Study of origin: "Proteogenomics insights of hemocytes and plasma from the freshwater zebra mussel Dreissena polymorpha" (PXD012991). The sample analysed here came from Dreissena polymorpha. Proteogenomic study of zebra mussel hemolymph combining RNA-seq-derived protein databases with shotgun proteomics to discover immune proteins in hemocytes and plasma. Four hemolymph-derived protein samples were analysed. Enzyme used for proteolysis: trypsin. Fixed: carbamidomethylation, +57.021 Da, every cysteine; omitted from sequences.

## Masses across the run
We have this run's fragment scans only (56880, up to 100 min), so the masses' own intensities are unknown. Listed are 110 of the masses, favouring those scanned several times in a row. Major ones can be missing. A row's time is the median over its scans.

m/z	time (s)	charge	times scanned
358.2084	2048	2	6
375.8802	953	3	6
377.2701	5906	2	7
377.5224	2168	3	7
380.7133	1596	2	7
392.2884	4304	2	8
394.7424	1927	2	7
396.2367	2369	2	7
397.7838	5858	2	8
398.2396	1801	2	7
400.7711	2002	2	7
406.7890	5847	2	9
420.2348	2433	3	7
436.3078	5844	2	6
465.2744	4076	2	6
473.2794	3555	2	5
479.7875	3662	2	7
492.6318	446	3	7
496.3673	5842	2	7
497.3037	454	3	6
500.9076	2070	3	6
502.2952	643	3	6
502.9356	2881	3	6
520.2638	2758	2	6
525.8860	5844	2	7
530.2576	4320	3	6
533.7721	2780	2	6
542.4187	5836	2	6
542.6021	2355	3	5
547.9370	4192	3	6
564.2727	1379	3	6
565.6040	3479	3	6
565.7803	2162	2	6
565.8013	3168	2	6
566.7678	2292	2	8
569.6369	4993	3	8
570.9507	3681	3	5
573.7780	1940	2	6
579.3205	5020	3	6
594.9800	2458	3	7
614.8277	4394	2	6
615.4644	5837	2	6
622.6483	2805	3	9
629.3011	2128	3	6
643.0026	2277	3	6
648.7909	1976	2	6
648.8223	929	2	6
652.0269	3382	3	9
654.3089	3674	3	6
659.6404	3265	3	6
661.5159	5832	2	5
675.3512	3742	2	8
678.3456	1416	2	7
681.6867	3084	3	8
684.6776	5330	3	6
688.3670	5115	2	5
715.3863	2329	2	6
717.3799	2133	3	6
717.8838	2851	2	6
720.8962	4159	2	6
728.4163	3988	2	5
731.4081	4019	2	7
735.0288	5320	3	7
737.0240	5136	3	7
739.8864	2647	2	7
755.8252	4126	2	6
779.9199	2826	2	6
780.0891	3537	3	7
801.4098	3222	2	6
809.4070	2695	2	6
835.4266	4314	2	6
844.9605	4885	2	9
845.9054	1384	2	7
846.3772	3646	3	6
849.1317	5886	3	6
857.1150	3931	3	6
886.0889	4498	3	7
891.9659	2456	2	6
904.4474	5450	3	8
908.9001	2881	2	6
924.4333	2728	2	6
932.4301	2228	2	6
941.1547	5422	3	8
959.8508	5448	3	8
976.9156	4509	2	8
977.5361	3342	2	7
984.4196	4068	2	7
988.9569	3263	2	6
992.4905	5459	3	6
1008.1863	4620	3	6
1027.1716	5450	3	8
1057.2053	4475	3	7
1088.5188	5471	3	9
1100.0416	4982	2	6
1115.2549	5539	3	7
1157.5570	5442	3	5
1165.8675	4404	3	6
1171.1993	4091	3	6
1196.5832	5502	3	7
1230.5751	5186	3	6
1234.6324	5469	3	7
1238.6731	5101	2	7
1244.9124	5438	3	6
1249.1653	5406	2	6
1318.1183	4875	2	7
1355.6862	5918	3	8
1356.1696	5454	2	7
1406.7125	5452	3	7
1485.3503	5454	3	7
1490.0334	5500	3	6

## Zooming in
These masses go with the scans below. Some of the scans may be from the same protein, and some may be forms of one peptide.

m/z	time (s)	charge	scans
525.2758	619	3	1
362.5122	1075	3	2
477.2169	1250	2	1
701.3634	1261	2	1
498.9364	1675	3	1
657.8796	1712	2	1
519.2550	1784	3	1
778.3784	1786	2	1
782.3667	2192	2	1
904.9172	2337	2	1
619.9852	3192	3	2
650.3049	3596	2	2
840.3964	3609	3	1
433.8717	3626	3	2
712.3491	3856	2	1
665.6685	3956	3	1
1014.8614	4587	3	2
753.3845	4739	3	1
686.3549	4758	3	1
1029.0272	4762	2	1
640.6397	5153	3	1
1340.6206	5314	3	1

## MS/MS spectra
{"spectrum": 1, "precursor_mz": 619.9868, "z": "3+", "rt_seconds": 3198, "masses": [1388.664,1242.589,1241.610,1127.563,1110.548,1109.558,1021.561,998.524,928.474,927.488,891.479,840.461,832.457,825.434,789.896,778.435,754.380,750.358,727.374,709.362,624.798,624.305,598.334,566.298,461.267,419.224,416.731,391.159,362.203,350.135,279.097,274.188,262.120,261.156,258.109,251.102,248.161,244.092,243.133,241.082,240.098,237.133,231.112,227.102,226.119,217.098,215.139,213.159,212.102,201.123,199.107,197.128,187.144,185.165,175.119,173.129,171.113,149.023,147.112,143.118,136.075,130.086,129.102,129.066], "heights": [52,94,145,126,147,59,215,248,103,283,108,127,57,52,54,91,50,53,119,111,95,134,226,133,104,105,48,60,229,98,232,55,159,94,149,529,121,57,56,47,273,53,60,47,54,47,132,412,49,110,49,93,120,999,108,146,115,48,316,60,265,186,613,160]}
Peaks accounted for: 147.11 = y1 +K, 261.16 = y2 +N, 362.20 = y3 +T, 461.27 = y4 +V, 598.33 = y5 +H, 727.37 = y6 +E, 840.46 = y7 +L, 927.49 = y8 +S, 998.52 = y9 +A, 1127.56 = y10 +E, 1241.61 = y11 +N, 1388.66 = y12 +F, 213.16 = b2 +VL, 129.10 = y1-H2O, 130.09 = y1-NH3, 709.36 = y6-H2O, 1109.56 = y10-H2O, 1110.55 = y10-NH3, 750.36 = y13-NH3^2+, 1242.59 = b11-H2O, 185.17 = a2, 173.13 = internal SL-CO, 201.12 = internal SL, 215.14 = internal LE-CO, 237.13 = internal HV, 240.10 = internal EQ-H2O, 243.13 = internal LE, 244.09 = internal NE, 258.11 = internal EQ, 262.12 = internal FN, 391.16 = internal FNE
Peptide call: VLEQFNEASLEHVTNK - 0.90

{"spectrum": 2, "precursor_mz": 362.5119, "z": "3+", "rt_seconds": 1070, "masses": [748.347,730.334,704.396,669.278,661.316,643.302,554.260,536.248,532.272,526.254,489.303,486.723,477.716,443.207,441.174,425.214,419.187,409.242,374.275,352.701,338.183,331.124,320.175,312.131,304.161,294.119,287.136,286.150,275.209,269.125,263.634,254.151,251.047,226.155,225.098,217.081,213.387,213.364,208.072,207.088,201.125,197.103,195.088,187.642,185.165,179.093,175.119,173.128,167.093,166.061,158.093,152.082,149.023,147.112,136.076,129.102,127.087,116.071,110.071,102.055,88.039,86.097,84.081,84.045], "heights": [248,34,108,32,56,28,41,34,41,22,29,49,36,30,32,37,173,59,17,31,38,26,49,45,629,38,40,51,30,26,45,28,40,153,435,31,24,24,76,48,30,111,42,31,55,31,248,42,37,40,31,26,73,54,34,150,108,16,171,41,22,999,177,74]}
Peaks accounted for: 175.12 = y1 +R, 304.16 = y2 +E, 419.19 = y3 +D, 532.27 = y4 +L, 661.32 = y5 +E, 748.35 = y6 +S, 443.21 = y7^2+ +H, 486.72 = y8^2+ +S, 201.13 = b2 +LS, 338.18 = b3 +H, 425.21 = b4 +S, 554.26 = b5 +E, 158.09 = y1-NH3, 286.15 = y2-H2O, 287.14 = y2-NH3, 643.30 = y5-H2O, 730.33 = y6-H2O, 477.72 = y8-H2O^2+, 320.18 = b3-H2O, 536.25 = b5-H2O, 173.13 = a2, 197.10 = internal SH-CO, 207.09 = internal SH-H2O, 217.08 = internal SE, 225.10 = internal SH, 294.12 = internal SHS-H2O, 312.13 = internal SHS, 441.17 = internal SHSE, 84.05 = immonium E-H2O, 86.10 = immonium L/I, 88.04 = immonium D, 102.06 = immonium E, 110.07 = immonium H
Peptide call: LSHSELDER - 0.99

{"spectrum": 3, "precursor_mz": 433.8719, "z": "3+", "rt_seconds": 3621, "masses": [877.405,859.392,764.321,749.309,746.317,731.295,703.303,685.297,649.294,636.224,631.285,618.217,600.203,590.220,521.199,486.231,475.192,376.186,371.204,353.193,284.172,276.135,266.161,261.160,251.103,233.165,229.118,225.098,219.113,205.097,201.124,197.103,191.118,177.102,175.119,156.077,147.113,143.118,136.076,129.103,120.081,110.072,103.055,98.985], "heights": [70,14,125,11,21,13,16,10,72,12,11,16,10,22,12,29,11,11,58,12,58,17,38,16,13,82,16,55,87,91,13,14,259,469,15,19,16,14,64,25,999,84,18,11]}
Peaks accounted for: 147.11 = y1 +K, 284.17 = y2 +H, 371.20 = y3 +S, 486.23 = y4 +D, 649.29 = y5 +Y, 764.32 = y6 +D, 877.41 = y7 +L, 205.10 = b2 +GF, 276.14 = b3 +A, 129.10 = y1-H2O, 266.16 = y2-H2O, 353.19 = y3-H2O, 631.29 = y5-H2O, 746.32 = y6-H2O, 859.39 = y7-H2O, 177.10 = a2, 191.12 = internal FA-CO, 197.10 = internal SH-CO, 201.12 = internal LD-CO, 219.11 = internal FA, 225.10 = internal SH, 229.12 = internal LD, 233.17 = internal FL-CO, 261.16 = internal FL, 376.19 = internal FLD, 110.07 = immonium H, 120.08 = immonium F, 136.08 = immonium Y
Peptide call: GFAFLDYDSHK - 0.99

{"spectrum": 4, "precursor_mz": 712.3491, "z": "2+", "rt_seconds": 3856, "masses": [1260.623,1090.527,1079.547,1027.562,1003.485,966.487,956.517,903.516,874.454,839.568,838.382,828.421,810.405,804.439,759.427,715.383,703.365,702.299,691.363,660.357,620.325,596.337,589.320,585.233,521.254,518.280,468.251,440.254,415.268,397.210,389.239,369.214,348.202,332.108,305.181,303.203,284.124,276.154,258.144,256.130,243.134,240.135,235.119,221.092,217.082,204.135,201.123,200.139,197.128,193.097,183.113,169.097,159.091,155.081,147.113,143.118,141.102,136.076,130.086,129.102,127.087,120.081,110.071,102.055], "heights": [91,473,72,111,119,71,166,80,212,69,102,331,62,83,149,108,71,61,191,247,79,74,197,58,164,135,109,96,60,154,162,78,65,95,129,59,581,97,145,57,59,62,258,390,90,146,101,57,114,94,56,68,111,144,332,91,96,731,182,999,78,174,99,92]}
Peaks accounted for: 147.11 = y1 +K, 276.15 = y2 +E, 389.24 = y3 +L, 518.28 = y4 +E, 589.32 = y5 +A, 660.36 = y6 +A, 759.43 = y7 +V, 874.45 = y8 +D, 1003.49 = y9 +E, 1090.53 = y10 +S, 1260.62 = y12 +GI, 221.09 = b2 +YG, 129.10 = y1-H2O, 130.09 = y1-NH3, 258.14 = y2-H2O, 193.10 = a2, 332.11 = internal SED, 102.06 = immonium E, 136.08 = immonium Y
Peptide call: YGISEDVAAELEK - 0.99

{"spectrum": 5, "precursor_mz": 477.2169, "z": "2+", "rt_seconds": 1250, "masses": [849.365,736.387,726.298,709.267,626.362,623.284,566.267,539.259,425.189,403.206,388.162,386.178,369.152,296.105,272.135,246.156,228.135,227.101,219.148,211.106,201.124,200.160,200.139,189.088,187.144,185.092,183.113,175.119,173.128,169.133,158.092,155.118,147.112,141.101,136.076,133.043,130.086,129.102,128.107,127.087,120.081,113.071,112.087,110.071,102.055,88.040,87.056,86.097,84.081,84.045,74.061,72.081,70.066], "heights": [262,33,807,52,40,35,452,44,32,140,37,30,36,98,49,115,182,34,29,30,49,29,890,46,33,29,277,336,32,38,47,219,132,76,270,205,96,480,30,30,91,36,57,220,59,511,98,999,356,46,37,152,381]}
Peaks accounted for: 175.12 = y1 +R, 403.21 = y3 +NN, 566.27 = y4 +Y, 726.30 = y5 +C, 228.14 = b2 +NL, 388.16 = b3 +C, 158.09 = y1-NH3, 272.14 = y2-NH3, 386.18 = y3-NH3, 709.27 = y5-NH3, 211.11 = b2-NH3, 87.06 = a1, 200.14 = a2, 86.10 = immonium L/I, 112.09 = immonium R-NH3, 133.04 = immonium C(cam), 136.08 = immonium Y
Peptide call: NLCYNNR - 0.90

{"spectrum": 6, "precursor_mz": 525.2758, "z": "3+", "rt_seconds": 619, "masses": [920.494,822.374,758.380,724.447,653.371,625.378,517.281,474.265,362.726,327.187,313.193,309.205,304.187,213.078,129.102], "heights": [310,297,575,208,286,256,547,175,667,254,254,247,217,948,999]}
Peaks accounted for: 474.27 = y5, 822.37 = y8 +SNM[Oxidation], 653.37 = b6, 327.19 = b6^2+, 129.10 = y1-H2O, 758.38 = y8-CH4SO, 625.38 = a6
Peptide call: RKAPEAVSNM[Oxidation]GAQAK - 0.60

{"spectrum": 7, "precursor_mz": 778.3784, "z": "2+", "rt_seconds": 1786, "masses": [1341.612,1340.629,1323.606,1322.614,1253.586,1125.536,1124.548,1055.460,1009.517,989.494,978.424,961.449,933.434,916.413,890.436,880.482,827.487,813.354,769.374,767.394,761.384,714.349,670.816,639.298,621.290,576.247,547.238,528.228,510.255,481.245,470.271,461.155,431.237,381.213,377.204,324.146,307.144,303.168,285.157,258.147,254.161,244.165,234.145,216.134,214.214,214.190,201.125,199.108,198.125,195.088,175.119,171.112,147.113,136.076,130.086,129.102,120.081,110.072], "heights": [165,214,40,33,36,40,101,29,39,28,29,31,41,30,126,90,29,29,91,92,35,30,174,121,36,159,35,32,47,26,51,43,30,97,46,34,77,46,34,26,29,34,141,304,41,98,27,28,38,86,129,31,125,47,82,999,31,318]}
Peaks accounted for: 147.11 = y1 +K, 234.15 = y2 +S, 381.21 = y3 +F, 510.26 = y4 +E, 639.30 = y5 +E, 767.39 = y6 +K, 880.48 = y7 +I, 1009.52 = y8 +E, 1124.55 = y9 +D, 1253.59 = y10 +E, 1340.63 = y11 +S, 670.82 = y11^2+, 216.13 = b2 +SK, 303.17 = b3 +S, 547.24 = b5 +ED, 1322.61 = b11, 129.10 = y1-H2O, 130.09 = y1-NH3, 621.29 = y5-H2O, 1323.61 = y11-NH3, 198.13 = b2-H2O, 199.11 = b2-NH3, 285.16 = b3-H2O, 769.37 = precursor-H2O^2+, 258.15 = internal KE, 461.16 = internal SEDE, 120.08 = immonium F
Peptide call: SKSEDEIKEEFSK - 0.99

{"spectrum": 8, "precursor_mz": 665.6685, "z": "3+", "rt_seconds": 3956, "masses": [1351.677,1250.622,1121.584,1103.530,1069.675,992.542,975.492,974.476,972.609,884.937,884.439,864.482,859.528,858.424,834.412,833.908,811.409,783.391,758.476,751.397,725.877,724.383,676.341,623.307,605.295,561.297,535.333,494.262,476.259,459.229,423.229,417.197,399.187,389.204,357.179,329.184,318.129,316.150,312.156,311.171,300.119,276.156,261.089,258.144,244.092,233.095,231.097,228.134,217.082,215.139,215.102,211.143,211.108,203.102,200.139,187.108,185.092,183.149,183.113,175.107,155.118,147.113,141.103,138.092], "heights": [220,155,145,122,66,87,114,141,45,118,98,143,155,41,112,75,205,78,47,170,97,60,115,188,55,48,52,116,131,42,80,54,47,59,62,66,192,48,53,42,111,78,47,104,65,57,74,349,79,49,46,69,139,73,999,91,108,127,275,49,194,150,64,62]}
Peaks accounted for: 147.11 = y1 +K, 276.16 = y2 +E, 423.23 = y3 +F, 494.26 = y4 +A, 623.31 = y5 +E, 312.16 = y5^2+, 751.40 = y6 +K, 864.48 = y7 +L, 992.54 = y8 +Q, 1121.58 = y9 +E, 561.30 = y9^2+, 1250.62 = y10 +E, 1351.68 = y11 +T, 676.34 = y11^2+, 725.88 = y12^2+ +V, 783.39 = y13^2+ +D, 833.91 = y14^2+ +T, 884.44 = y15^2+ +T, 228.13 = b2 +NL, 329.18 = b3 +T, 258.14 = y2-H2O, 605.30 = y5-H2O, 211.11 = b2-NH3, 311.17 = b3-H2O, 200.14 = a2, 175.11 = internal TT-CO, 185.09 = internal TT-H2O, 187.11 = internal DV-CO, 203.10 = internal TT, 215.10 = internal DV, 215.14 = internal LT, 217.08 = internal TD, 231.10 = internal TE, 300.12 = internal TTD-H2O, 316.15 = internal TDV, 318.13 = internal TTD, 417.20 = internal TTDV, 834.41 = y14^2+ 13C, 884.94 = y15^2+ 13C
Peptide call: NLTTDVTEEQLKEAFEK - 0.99
Probable second peptide in the scan: INEYSTFPFGR, 2+, precursor 665.83. Ions: 357.18 = b3, 476.26 = y4, 724.38 = y6, 811.41 = y7, 974.48 = y8

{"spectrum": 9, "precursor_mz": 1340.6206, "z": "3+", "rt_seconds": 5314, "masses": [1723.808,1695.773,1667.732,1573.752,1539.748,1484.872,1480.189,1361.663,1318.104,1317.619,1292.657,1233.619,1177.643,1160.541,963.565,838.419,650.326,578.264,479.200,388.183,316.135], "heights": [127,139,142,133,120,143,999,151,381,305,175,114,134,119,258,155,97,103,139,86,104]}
Peaks accounted for: no ion series assigned
Peptide call: no confident match

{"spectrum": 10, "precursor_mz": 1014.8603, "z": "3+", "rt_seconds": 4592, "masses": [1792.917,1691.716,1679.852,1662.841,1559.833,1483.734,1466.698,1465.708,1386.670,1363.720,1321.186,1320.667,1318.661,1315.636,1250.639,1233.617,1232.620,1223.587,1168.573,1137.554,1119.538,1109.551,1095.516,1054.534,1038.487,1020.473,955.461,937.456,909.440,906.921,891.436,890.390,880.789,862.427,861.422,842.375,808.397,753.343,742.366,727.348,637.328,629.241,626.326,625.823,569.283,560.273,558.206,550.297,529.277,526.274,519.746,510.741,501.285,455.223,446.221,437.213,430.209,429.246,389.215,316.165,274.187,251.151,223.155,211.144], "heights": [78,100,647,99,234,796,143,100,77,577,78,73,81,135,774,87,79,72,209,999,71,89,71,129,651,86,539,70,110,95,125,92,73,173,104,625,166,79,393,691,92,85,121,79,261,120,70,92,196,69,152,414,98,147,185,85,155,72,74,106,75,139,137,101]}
Peaks accounted for: 1792.92 = y15, 1137.55 = b10, 569.28 = b10^2+, 1250.64 = b11 +I, 625.82 = b11^2+, 1363.72 = b12 +L, 1119.54 = b10-H2O, 560.27 = b10-H2O^2+, 1232.62 = b11-H2O, 1233.62 = b11-NH3, 1054.53 = b19-NH3^2+, 1168.57 = b21-NH3^2+, 626.33 = b11^2+ 13C
Peptide call: NWEVLIGSTHILTPESFLSDLK[hydroxyisobutyryl]ELTN - 0.25

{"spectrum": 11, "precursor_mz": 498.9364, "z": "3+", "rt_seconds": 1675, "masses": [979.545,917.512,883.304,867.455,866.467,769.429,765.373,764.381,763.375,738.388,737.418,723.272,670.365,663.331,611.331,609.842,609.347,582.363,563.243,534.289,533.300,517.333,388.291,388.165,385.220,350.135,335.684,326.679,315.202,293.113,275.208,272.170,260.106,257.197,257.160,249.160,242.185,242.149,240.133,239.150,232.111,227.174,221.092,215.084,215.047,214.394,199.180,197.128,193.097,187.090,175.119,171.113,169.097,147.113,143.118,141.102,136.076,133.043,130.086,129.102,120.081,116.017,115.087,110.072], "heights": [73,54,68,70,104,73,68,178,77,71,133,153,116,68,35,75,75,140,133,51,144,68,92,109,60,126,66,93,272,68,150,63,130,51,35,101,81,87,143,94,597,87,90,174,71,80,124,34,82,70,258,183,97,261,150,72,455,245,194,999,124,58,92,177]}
Peaks accounted for: 147.11 = y1 +K, 275.21 = y2 +K, 388.29 = y3 +I, 517.33 = y4 +E, 737.42 = y6 +GY, 866.47 = y7 +E, 979.55 = y8 +L, 260.11 = b2 +CV, 388.17 = b3 +Q, 129.10 = y1-H2O, 130.09 = y1-NH3, 257.20 = y2-H2O, 609.35 = y10-H2O^2+, 609.84 = y10-NH3^2+, 611.33 = b5-H2O, 133.04 = a1, 232.11 = a2, 350.14 = internal EGY, 534.29 = internal YEIK, 136.08 = immonium Y
Peptide call: CVQKLEGYEIKK - 0.99

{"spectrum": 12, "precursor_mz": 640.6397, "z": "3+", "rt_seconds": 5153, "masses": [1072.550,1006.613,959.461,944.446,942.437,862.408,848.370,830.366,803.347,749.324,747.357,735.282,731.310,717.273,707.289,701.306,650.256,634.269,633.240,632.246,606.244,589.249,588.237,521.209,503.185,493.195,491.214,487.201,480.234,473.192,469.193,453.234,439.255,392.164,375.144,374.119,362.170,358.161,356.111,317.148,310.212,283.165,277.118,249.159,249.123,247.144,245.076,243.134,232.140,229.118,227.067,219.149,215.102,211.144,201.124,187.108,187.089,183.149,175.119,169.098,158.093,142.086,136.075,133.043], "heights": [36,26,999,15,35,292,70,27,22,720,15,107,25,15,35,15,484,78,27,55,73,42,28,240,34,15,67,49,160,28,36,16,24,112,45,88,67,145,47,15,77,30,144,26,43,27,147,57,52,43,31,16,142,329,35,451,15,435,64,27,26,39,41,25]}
Peaks accounted for: 175.12 = y1 +R, 232.14 = y2 +G, 521.21 = y4 +EC, 650.26 = y5 +E, 749.32 = y6 +V, 862.41 = y7 +L, 959.46 = y8 +P, 480.23 = y8^2+, 1072.55 = y9 +I, 215.10 = b2 +DV, 362.17 = b3 +F, 491.21 = b4 +E, 606.24 = b5 +D, 735.28 = b6 +E, 848.37 = b7 +L, 158.09 = y1-NH3, 375.14 = y3-NH3, 632.25 = y5-H2O, 731.31 = y6-H2O, 942.44 = y8-NH3, 717.27 = b6-H2O, 187.11 = a2, 707.29 = a6, 183.15 = internal IP-CO, 201.12 = internal VE-CO, 211.14 = internal IP, 219.15 = internal VF-CO, 227.07 = internal ED-H2O, 229.12 = internal VE, 243.13 = internal EL, 245.08 = internal ED, 247.14 = internal VF, 249.12 = internal FE-CO, 277.12 = internal FE, 310.21 = internal PLV, 356.11 = internal EDE-H2O, 358.16 = internal DEL, 374.12 = internal EDE, 439.26 = internal PLVE, 487.20 = internal EDEL, 133.04 = immonium C(cam)
Peptide call: DVFEDELIPLVEECGR - 0.99

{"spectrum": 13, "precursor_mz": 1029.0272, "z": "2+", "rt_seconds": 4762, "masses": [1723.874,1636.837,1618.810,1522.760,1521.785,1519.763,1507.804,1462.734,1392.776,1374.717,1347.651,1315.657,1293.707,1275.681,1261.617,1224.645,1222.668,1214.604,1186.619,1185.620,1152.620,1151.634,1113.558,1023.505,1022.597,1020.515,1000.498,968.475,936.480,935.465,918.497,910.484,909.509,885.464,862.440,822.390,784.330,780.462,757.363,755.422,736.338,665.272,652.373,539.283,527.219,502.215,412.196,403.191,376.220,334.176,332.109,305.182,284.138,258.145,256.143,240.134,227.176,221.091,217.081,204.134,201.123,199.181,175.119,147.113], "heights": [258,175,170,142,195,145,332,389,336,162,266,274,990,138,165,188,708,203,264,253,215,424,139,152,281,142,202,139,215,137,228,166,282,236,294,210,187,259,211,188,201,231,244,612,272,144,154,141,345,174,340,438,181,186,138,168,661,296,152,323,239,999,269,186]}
Relative to scan 4, this peptide measures about 633.36 Da heavier. Shared peaks include scan 4's b2 and y1. Shifted by that mass: scan 4's y2 to 909.51 (y8 here), y3 to 1022.60 (y9 here), y4 to 1151.63 (y10 here), y5 to 1222.67 (y11 here), y6 to 1293.71 (y12 here).
Peaks accounted for: 147.11 = y1 +K, 204.13 = y2 +G, 305.18 = y3 +T, 376.22 = y4 +A, 539.28 = y5 +Y, 652.37 = y6 +I, 780.46 = y7 +K, 909.51 = y8 +E, 1022.60 = y9 +L, 1151.63 = y10 +E, 1222.67 = y11 +A, 1293.71 = y12 +A, 1392.78 = y13 +V, 1507.80 = y14 +D, 1636.84 = y15 +E, 1723.87 = y16 +S, 862.44 = y16^2+, 221.09 = b2 +YG, 334.18 = b3 +I, 665.27 = b6 +SED, 1275.68 = y12-H2O, 1020.52 = precursor-NH3^2+, 201.12 = internal IS, 217.08 = internal SE, 240.13 = internal EK-H2O, 258.15 = internal EK, 332.11 = internal SED
Peptide call: YGISEDVAAELEKIYATGK - 0.99

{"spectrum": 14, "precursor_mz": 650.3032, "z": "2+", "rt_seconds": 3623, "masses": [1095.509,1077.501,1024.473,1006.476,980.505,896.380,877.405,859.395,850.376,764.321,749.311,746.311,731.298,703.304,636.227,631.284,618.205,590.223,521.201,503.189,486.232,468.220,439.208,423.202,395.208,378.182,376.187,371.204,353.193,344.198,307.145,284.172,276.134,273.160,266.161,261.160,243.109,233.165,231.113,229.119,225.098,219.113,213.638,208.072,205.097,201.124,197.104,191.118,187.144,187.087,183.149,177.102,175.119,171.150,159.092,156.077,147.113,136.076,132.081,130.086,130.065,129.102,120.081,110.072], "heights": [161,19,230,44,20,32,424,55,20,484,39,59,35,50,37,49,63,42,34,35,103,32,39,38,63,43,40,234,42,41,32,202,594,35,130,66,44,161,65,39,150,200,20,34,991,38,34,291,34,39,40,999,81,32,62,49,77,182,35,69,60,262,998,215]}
The same neutral mass as scan 3, at another charge and at about the same time. The peaks in common include that scan's b2, b3, y1, y2, y3, y4, y6 and y7.
Peaks accounted for: 147.11 = y1 +K, 284.17 = y2 +H, 371.20 = y3 +S, 486.23 = y4 +D, 764.32 = y6 +DY, 877.41 = y7 +L, 439.21 = y7^2+, 1024.47 = y8 +F, 1095.51 = y9 +A, 205.10 = b2 +GF, 276.13 = b3 +A, 423.20 = b4 +F, 129.10 = y1-H2O, 130.09 = y1-NH3, 266.16 = y2-H2O, 353.19 = y3-H2O, 468.22 = y4-H2O, 631.28 = y5-H2O, 746.31 = y6-H2O, 859.40 = y7-H2O, 1077.50 = y9-H2O, 187.09 = b2-H2O, 177.10 = a2, 395.21 = a4, 191.12 = internal FA-CO, 197.10 = internal SH-CO, 201.12 = internal LD-CO, 219.11 = internal FA, 225.10 = internal SH, 229.12 = internal LD, 233.17 = internal FL-CO, 261.16 = internal FL, 376.19 = internal FLD, 503.19 = internal YDSH, 110.07 = immonium H, 120.08 = immonium F, 136.08 = immonium Y
Peptide call: GFAFLDYDSHK - 0.99

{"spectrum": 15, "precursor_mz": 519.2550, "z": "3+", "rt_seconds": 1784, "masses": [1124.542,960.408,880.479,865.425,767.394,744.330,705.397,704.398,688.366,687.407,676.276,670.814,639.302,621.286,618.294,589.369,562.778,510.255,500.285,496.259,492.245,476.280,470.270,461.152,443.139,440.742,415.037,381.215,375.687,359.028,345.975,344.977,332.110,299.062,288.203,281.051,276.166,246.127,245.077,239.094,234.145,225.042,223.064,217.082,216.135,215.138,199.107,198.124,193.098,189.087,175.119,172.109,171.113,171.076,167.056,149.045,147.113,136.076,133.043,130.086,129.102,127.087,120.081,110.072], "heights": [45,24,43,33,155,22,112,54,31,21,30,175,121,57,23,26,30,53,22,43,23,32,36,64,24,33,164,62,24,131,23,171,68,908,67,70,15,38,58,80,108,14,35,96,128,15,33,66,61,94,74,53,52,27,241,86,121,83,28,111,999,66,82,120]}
Same neutral mass as scan 7, at another charge and at about the same time. Recurring here: that scan's y2, y3, y4, y5, y6, y7, y9 and y11^2+.
Peaks accounted for: 147.11 = y1 +K, 234.15 = y2 +S, 381.22 = y3 +F, 510.26 = y4 +E, 639.30 = y5 +E, 767.39 = y6 +K, 880.48 = y7 +I, 440.74 = y7^2+, 1124.54 = y9 +DE, 562.78 = y9^2+, 670.81 = y11^2+ +SE, 216.14 = b2 +SK, 676.28 = b6, 129.10 = y1-H2O, 130.09 = y1-NH3, 492.25 = y4-H2O, 621.29 = y5-H2O, 375.69 = y6-NH3^2+, 496.26 = y8-H2O^2+, 618.29 = y10-H2O^2+, 198.12 = b2-H2O, 199.11 = b2-NH3, 332.11 = internal SED, 461.15 = internal SEDE, 120.08 = immonium F
Peptide call: SKSEDEIKEEFSK - 0.99

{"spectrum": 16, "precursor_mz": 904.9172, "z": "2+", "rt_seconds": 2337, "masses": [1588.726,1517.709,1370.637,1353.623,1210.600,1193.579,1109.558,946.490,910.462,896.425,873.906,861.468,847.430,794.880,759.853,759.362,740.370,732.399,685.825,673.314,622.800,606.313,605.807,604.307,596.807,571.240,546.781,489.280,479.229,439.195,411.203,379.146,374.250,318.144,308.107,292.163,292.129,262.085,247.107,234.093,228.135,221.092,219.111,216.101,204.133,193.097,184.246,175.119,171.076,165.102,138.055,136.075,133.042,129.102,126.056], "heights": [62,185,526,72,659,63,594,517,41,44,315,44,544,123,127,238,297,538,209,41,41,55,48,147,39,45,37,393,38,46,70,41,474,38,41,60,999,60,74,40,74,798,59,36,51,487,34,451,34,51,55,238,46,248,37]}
Peaks accounted for: 175.12 = y1 +R, 374.25 = y3 +AK, 489.28 = y4 +D, 604.31 = y5 +D, 732.40 = y6 +K, 847.43 = y7 +D, 946.49 = y8 +V, 1109.56 = y9 +Y, 1210.60 = y10 +T, 605.81 = y10^2+, 1370.64 = y11 +C, 685.83 = y11^2+, 1517.71 = y12 +F, 759.36 = y12^2+, 1588.73 = y13 +A, 794.88 = y13^2+, 221.09 = b2 +GY, 292.13 = b3 +A, 439.20 = b4 +F, 1193.58 = y10-NH3, 596.81 = y10-H2O^2+, 1353.62 = y11-NH3, 193.10 = a2, 411.20 = a4, 219.11 = internal AF, 234.09 = internal CT-CO, 262.09 = internal CT, 308.11 = internal FC, 379.15 = internal AFC, 133.04 = immonium C(cam), 136.08 = immonium Y, 606.31 = y10^2+ 13C
Peptide call: GYAFCTYVDKDDAKR - 0.99

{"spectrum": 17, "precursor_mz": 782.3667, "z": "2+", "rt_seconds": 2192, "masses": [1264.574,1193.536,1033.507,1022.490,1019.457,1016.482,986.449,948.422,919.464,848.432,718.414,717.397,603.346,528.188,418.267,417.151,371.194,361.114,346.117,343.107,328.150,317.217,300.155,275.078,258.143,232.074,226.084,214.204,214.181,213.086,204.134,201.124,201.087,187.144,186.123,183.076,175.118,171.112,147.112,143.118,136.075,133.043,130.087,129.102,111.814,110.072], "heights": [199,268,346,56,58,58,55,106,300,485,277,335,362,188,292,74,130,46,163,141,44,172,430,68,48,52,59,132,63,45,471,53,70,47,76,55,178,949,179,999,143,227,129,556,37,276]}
Peaks accounted for: 147.11 = y1 +K, 204.13 = y2 +G, 317.22 = y3 +L, 418.27 = y4 +T, 603.35 = y6 +GQ, 848.43 = y8 +MN, 919.46 = y9 +A, 1033.51 = y10 +N, 1193.54 = y11 +C, 1264.57 = y12 +A, 171.11 = b2 +AV, 300.16 = b3 +E, 371.19 = b4 +A, 129.10 = y1-H2O, 130.09 = y1-NH3, 186.12 = y2-H2O, 1016.48 = y10-NH3, 143.12 = a2, 183.08 = internal EA-H2O, 201.09 = internal EA, 232.07 = internal AC, 275.08 = internal CN, 343.11 = internal EAC-H2O, 346.12 = internal ACN, 361.11 = internal EAC, 417.15 = internal ACNA, 133.04 = immonium C(cam)
Peptide call: AVEACNAMNGQTLGK - 0.99

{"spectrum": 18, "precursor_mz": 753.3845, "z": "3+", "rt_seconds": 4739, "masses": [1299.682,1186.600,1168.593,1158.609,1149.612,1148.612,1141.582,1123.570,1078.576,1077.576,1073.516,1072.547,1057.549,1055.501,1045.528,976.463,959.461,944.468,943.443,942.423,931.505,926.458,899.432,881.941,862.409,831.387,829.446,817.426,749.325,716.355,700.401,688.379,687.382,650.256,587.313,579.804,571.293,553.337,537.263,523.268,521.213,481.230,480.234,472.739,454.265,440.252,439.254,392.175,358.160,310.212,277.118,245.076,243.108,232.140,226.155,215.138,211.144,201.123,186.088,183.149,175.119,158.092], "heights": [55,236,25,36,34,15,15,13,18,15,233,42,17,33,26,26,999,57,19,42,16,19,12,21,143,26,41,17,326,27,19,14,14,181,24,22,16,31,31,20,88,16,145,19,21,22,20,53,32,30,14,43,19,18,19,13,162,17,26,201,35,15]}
Against scan 12, the neutral mass is about 338.23 Da heavier. Shared peaks include that scan's y2, y4, y5, y6, y7, y8, y8^2+ and y9. Shifted by that mass: scan 12's b2 to 553.34 (b5 here), b3 to 700.40 (b6 here), b4 to 829.45 (b7 here), b5 to 944.47 (b8 here), b6 to 1073.52 (b9 here).
Peaks accounted for: 175.12 = y1 +R, 232.14 = y2 +G, 392.18 = y3 +C, 521.21 = y4 +E, 650.26 = y5 +E, 749.33 = y6 +V, 862.41 = y7 +L, 959.46 = y8 +P, 480.23 = y8^2+, 1072.55 = y9 +I, 211.14 = b2 +IP, 454.27 = b4 +KD, 553.34 = b5 +V, 700.40 = b6 +F, 829.45 = b7 +E, 944.47 = b8 +D, 472.74 = b8^2+, 1073.52 = b9 +E, 537.26 = b9^2+, 1186.60 = b10 +L, 1299.68 = b11 +I, 158.09 = y1-NH3, 926.46 = b8-H2O, 1055.50 = b9-H2O, 1168.59 = b10-H2O, 183.15 = a2, 1158.61 = a10, 226.16 = internal PK, 245.08 = internal ED, 277.12 = internal FE, 310.21 = internal PLV, 358.16 = internal DEL, 439.25 = internal PLVE, 440.25 = internal PKDV
Peptide call: IPKDVFEDELIPLVEECGR - 0.99

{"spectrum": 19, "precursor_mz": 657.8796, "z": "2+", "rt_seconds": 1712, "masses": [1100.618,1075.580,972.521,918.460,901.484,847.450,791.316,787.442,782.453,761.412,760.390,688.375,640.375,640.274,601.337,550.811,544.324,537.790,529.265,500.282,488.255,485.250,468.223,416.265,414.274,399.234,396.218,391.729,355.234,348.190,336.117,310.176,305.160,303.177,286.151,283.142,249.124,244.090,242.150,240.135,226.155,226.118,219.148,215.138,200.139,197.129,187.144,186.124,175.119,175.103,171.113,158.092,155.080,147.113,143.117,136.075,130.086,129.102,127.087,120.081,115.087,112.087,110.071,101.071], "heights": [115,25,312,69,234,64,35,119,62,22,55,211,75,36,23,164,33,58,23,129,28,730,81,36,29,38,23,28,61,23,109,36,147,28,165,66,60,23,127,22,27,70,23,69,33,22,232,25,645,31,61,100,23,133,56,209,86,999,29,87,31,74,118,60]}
Peaks accounted for: 175.12 = y1 +R, 303.18 = y2 +Q, 488.26 = y4 +AN, 601.34 = y5 +I, 688.38 = y6 +S, 787.44 = y7 +V, 901.48 = y8 +N, 972.52 = y9 +A, 1100.62 = y10 +K, 550.81 = y10^2+, 215.14 = b2 +TL, 414.27 = b4 +KA, 158.09 = y1-NH3, 286.15 = y2-NH3, 197.13 = b2-H2O, 187.14 = a2, 101.07 = immonium Q, 112.09 = immonium R-NH3
Peptide call: TLKANVSIANQR - 0.99

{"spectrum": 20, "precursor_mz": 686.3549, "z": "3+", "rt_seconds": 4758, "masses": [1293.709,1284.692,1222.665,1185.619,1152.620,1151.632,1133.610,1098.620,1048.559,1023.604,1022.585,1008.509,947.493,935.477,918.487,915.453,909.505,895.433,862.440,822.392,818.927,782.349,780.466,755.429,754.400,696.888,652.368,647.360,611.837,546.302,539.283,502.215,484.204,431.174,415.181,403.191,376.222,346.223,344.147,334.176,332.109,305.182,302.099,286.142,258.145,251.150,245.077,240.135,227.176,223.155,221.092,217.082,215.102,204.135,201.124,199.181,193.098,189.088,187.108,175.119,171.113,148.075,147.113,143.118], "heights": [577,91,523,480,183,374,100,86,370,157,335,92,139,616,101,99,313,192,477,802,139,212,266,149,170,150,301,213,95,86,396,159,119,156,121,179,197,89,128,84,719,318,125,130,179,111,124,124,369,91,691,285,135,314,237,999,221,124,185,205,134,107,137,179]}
Same neutral mass as scan 13, at another charge and at about the same time. Recurring here: scan 13's y6, y7, y8, y9, y10, y11, y12 and y16^2+.
Peaks accounted for: 147.11 = y1 +K, 204.14 = y2 +G, 305.18 = y3 +T, 376.22 = y4 +A, 539.28 = y5 +Y, 652.37 = y6 +I, 780.47 = y7 +K, 909.51 = y8 +E, 1022.59 = y9 +L, 1151.63 = y10 +E, 1222.67 = y11 +A, 611.84 = y11^2+, 1293.71 = y12 +A, 647.36 = y12^2+, 696.89 = y13^2+ +V, 754.40 = y14^2+ +D, 818.93 = y15^2+ +E, 862.44 = y16^2+ +S, 947.49 = y18^2+ +GI, 221.09 = b2 +YG, 334.18 = b3 +I, 187.11 = y2-NH3, 1133.61 = y10-H2O, 193.10 = a2, 143.12 = internal GI-CO, 171.11 = internal GI, 189.09 = internal SE-CO, 201.12 = internal IS, 215.10 = internal DV, 217.08 = internal SE, 240.14 = internal EK-H2O, 245.08 = internal ED, 258.15 = internal EK, 286.14 = internal DVA, 332.11 = internal SED, 344.15 = internal EDV, 415.18 = internal EDVA
Peptide call: YGISEDVAAELEKIYATGK - 0.99

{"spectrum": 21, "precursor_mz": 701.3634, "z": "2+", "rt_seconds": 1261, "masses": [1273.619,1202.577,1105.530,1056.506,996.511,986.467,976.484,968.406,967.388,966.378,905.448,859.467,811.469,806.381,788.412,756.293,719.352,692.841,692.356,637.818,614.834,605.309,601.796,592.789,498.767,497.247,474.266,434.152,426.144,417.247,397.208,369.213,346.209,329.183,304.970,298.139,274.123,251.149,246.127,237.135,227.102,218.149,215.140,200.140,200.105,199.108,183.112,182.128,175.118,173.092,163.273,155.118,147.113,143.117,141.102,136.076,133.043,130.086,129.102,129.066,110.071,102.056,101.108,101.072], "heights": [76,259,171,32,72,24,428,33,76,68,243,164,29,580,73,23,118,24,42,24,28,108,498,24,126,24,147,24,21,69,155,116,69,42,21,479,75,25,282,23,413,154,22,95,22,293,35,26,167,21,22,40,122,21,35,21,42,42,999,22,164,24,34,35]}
Peaks accounted for: 147.11 = y1 +K, 218.15 = y2 +A, 346.21 = y3 +Q, 417.25 = y4 +A, 474.27 = y5 +G, 605.31 = y6 +M, 719.35 = y7 +N, 806.38 = y8 +S, 905.45 = y9 +V, 976.48 = y10 +A, 1105.53 = y11 +E, 1202.58 = y12 +P, 601.80 = y12^2+, 1273.62 = y13 +A, 200.14 = b2 +KA, 1056.51 = b11, 592.79 = b12^2+ +Q, 129.10 = y1-H2O, 130.09 = y1-NH3, 329.18 = y3-NH3, 182.13 = b2-H2O, 183.11 = b2-NH3, 101.11 = a1, 692.36 = precursor-H2O^2+, 692.84 = precursor-NH3^2+, 129.07 = internal GA, 199.11 = internal PE-CO, 200.11 = internal AQ, 227.10 = internal PE, 298.14 = internal APE, 397.21 = internal PEAV, 101.07 = immonium Q, 102.06 = immonium E
Peptide call: KAPEAVSNMGAQAK - 0.99

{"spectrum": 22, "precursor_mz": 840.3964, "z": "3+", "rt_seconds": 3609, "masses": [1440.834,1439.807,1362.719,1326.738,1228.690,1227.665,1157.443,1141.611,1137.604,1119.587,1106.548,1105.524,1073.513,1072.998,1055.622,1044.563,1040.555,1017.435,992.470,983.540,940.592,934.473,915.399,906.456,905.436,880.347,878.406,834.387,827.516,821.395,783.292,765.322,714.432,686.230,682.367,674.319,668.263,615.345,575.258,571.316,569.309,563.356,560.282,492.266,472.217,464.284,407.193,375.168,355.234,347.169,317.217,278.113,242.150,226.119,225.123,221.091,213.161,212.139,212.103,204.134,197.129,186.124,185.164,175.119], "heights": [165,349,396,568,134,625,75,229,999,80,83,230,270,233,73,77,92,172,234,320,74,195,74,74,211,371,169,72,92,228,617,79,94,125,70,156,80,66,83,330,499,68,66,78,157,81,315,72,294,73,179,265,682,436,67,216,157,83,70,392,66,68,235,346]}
Peaks accounted for: 204.13 = y2 +GK, 317.22 = y3 +I, 464.28 = y4 +F, 563.36 = y5 +V, 983.54 = y9, 492.27 = y9^2+, 1040.56 = y10 +G, 1137.60 = y11 +P, 569.31 = y11^2+, 1362.72 = y13 +PQ, 1073.00 = y20^2+, 221.09 = b2 +YG, 278.11 = b3 +G, 375.17 = b4 +P, 472.22 = b5 +P, 1157.44 = b11, 186.12 = y2-H2O, 1119.59 = y11-H2O, 347.17 = a4, 834.39 = precursor-H2O^3+, 212.10 = internal GGP, 407.19 = internal PPPD, 575.26 = internal PGPGHE, 668.26 = internal PPDWGD
Peptide call: YGGPPPDWGDDPQPGPGHEVFIGK - 0.99
Probable second peptide in the scan: IQIVGDDLLVTNPKR, 2+, precursor 840.99. Ions: 175.12 = y1, 242.15 = b2, 355.23 = b3, 940.59 = y8, 1055.62 = y9, 1227.67 = y11, 1326.74 = y12

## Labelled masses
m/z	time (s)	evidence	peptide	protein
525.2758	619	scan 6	RKAPEAVSNM[Oxidation]GAQAK (uncertain)	RRM domain-containing protein (A0A9D4HZ43), if the peptide is right
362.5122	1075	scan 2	LSHSELDER	RRM domain-containing protein (A0A9D4HZ43)
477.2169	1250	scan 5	NLCYNNR	Proteasome subunit beta (A0A9D4GT30)
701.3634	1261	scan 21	KAPEAVSNMGAQAK	RRM domain-containing protein (A0A9D4HZ43)
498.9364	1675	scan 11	CVQKLEGYEIKK	RRM domain-containing protein (A0A9D4HZ43)
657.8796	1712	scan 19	TLKANVSIANQR	RRM domain-containing protein (A0A9D4HZ43)
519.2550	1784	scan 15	SKSEDEIKEEFSK	RRM domain-containing protein (A0A9D4HZ43)
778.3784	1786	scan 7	SKSEDEIKEEFSK	RRM domain-containing protein (A0A9D4HZ43)
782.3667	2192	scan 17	AVEACNAMNGQTLGK	RRM domain-containing protein (A0A9D4HZ43)
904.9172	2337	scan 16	GYAFCTYVDKDDAKR	RRM domain-containing protein (A0A9D4HZ43)
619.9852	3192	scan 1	VLEQFNEASLEHVTNK	RRM domain-containing protein (A0A9D4HZ43)
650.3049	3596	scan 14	GFAFLDYDSHK	RRM domain-containing protein (A0A9D4HZ43)
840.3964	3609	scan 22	YGGPPPDWGDDPQPGPGHEVFIGK	RRM domain-containing protein (A0A9D4HZ43)
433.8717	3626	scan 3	GFAFLDYDSHK	RRM domain-containing protein (A0A9D4HZ43)
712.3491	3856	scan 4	YGISEDVAAELEK	RRM domain-containing protein (A0A9D4HZ43)
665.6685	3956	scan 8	NLTTDVTEEQLKEAFEK	RRM domain-containing protein (A0A9D4HZ43)
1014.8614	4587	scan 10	NWEVLIGSTHILTPESFLSDLK[hydroxyisobutyryl]ELTN (only a guess)	Syntaxin-binding protein 1 (A0A9D4IMD6), if the peptide is right
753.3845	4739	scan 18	IPKDVFEDELIPLVEECGR	RRM domain-containing protein (A0A9D4HZ43)
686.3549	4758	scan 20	YGISEDVAAELEKIYATGK	RRM domain-containing protein (A0A9D4HZ43)
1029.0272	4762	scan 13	YGISEDVAAELEKIYATGK	RRM domain-containing protein (A0A9D4HZ43)
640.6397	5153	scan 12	DVFEDELIPLVEECGR	RRM domain-containing protein (A0A9D4HZ43)
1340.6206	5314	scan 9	unlabelled	-

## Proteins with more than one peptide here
- Scans 1, 2, 3, 4, 7, 8, 11, 12, 13, 14, 15, 16, 17, 18, 19, 20, 21 and 22: 15 peptides of RRM domain-containing protein (DPMN_042834, A0A9D4HZ43). These scans cover residues 32-59, 75-90, 142-184, 201-227, 230-241, 250-262, 285-295, 342-358, 382-396 and 555-568 of its 636 residues. Scan 6 may belong here too.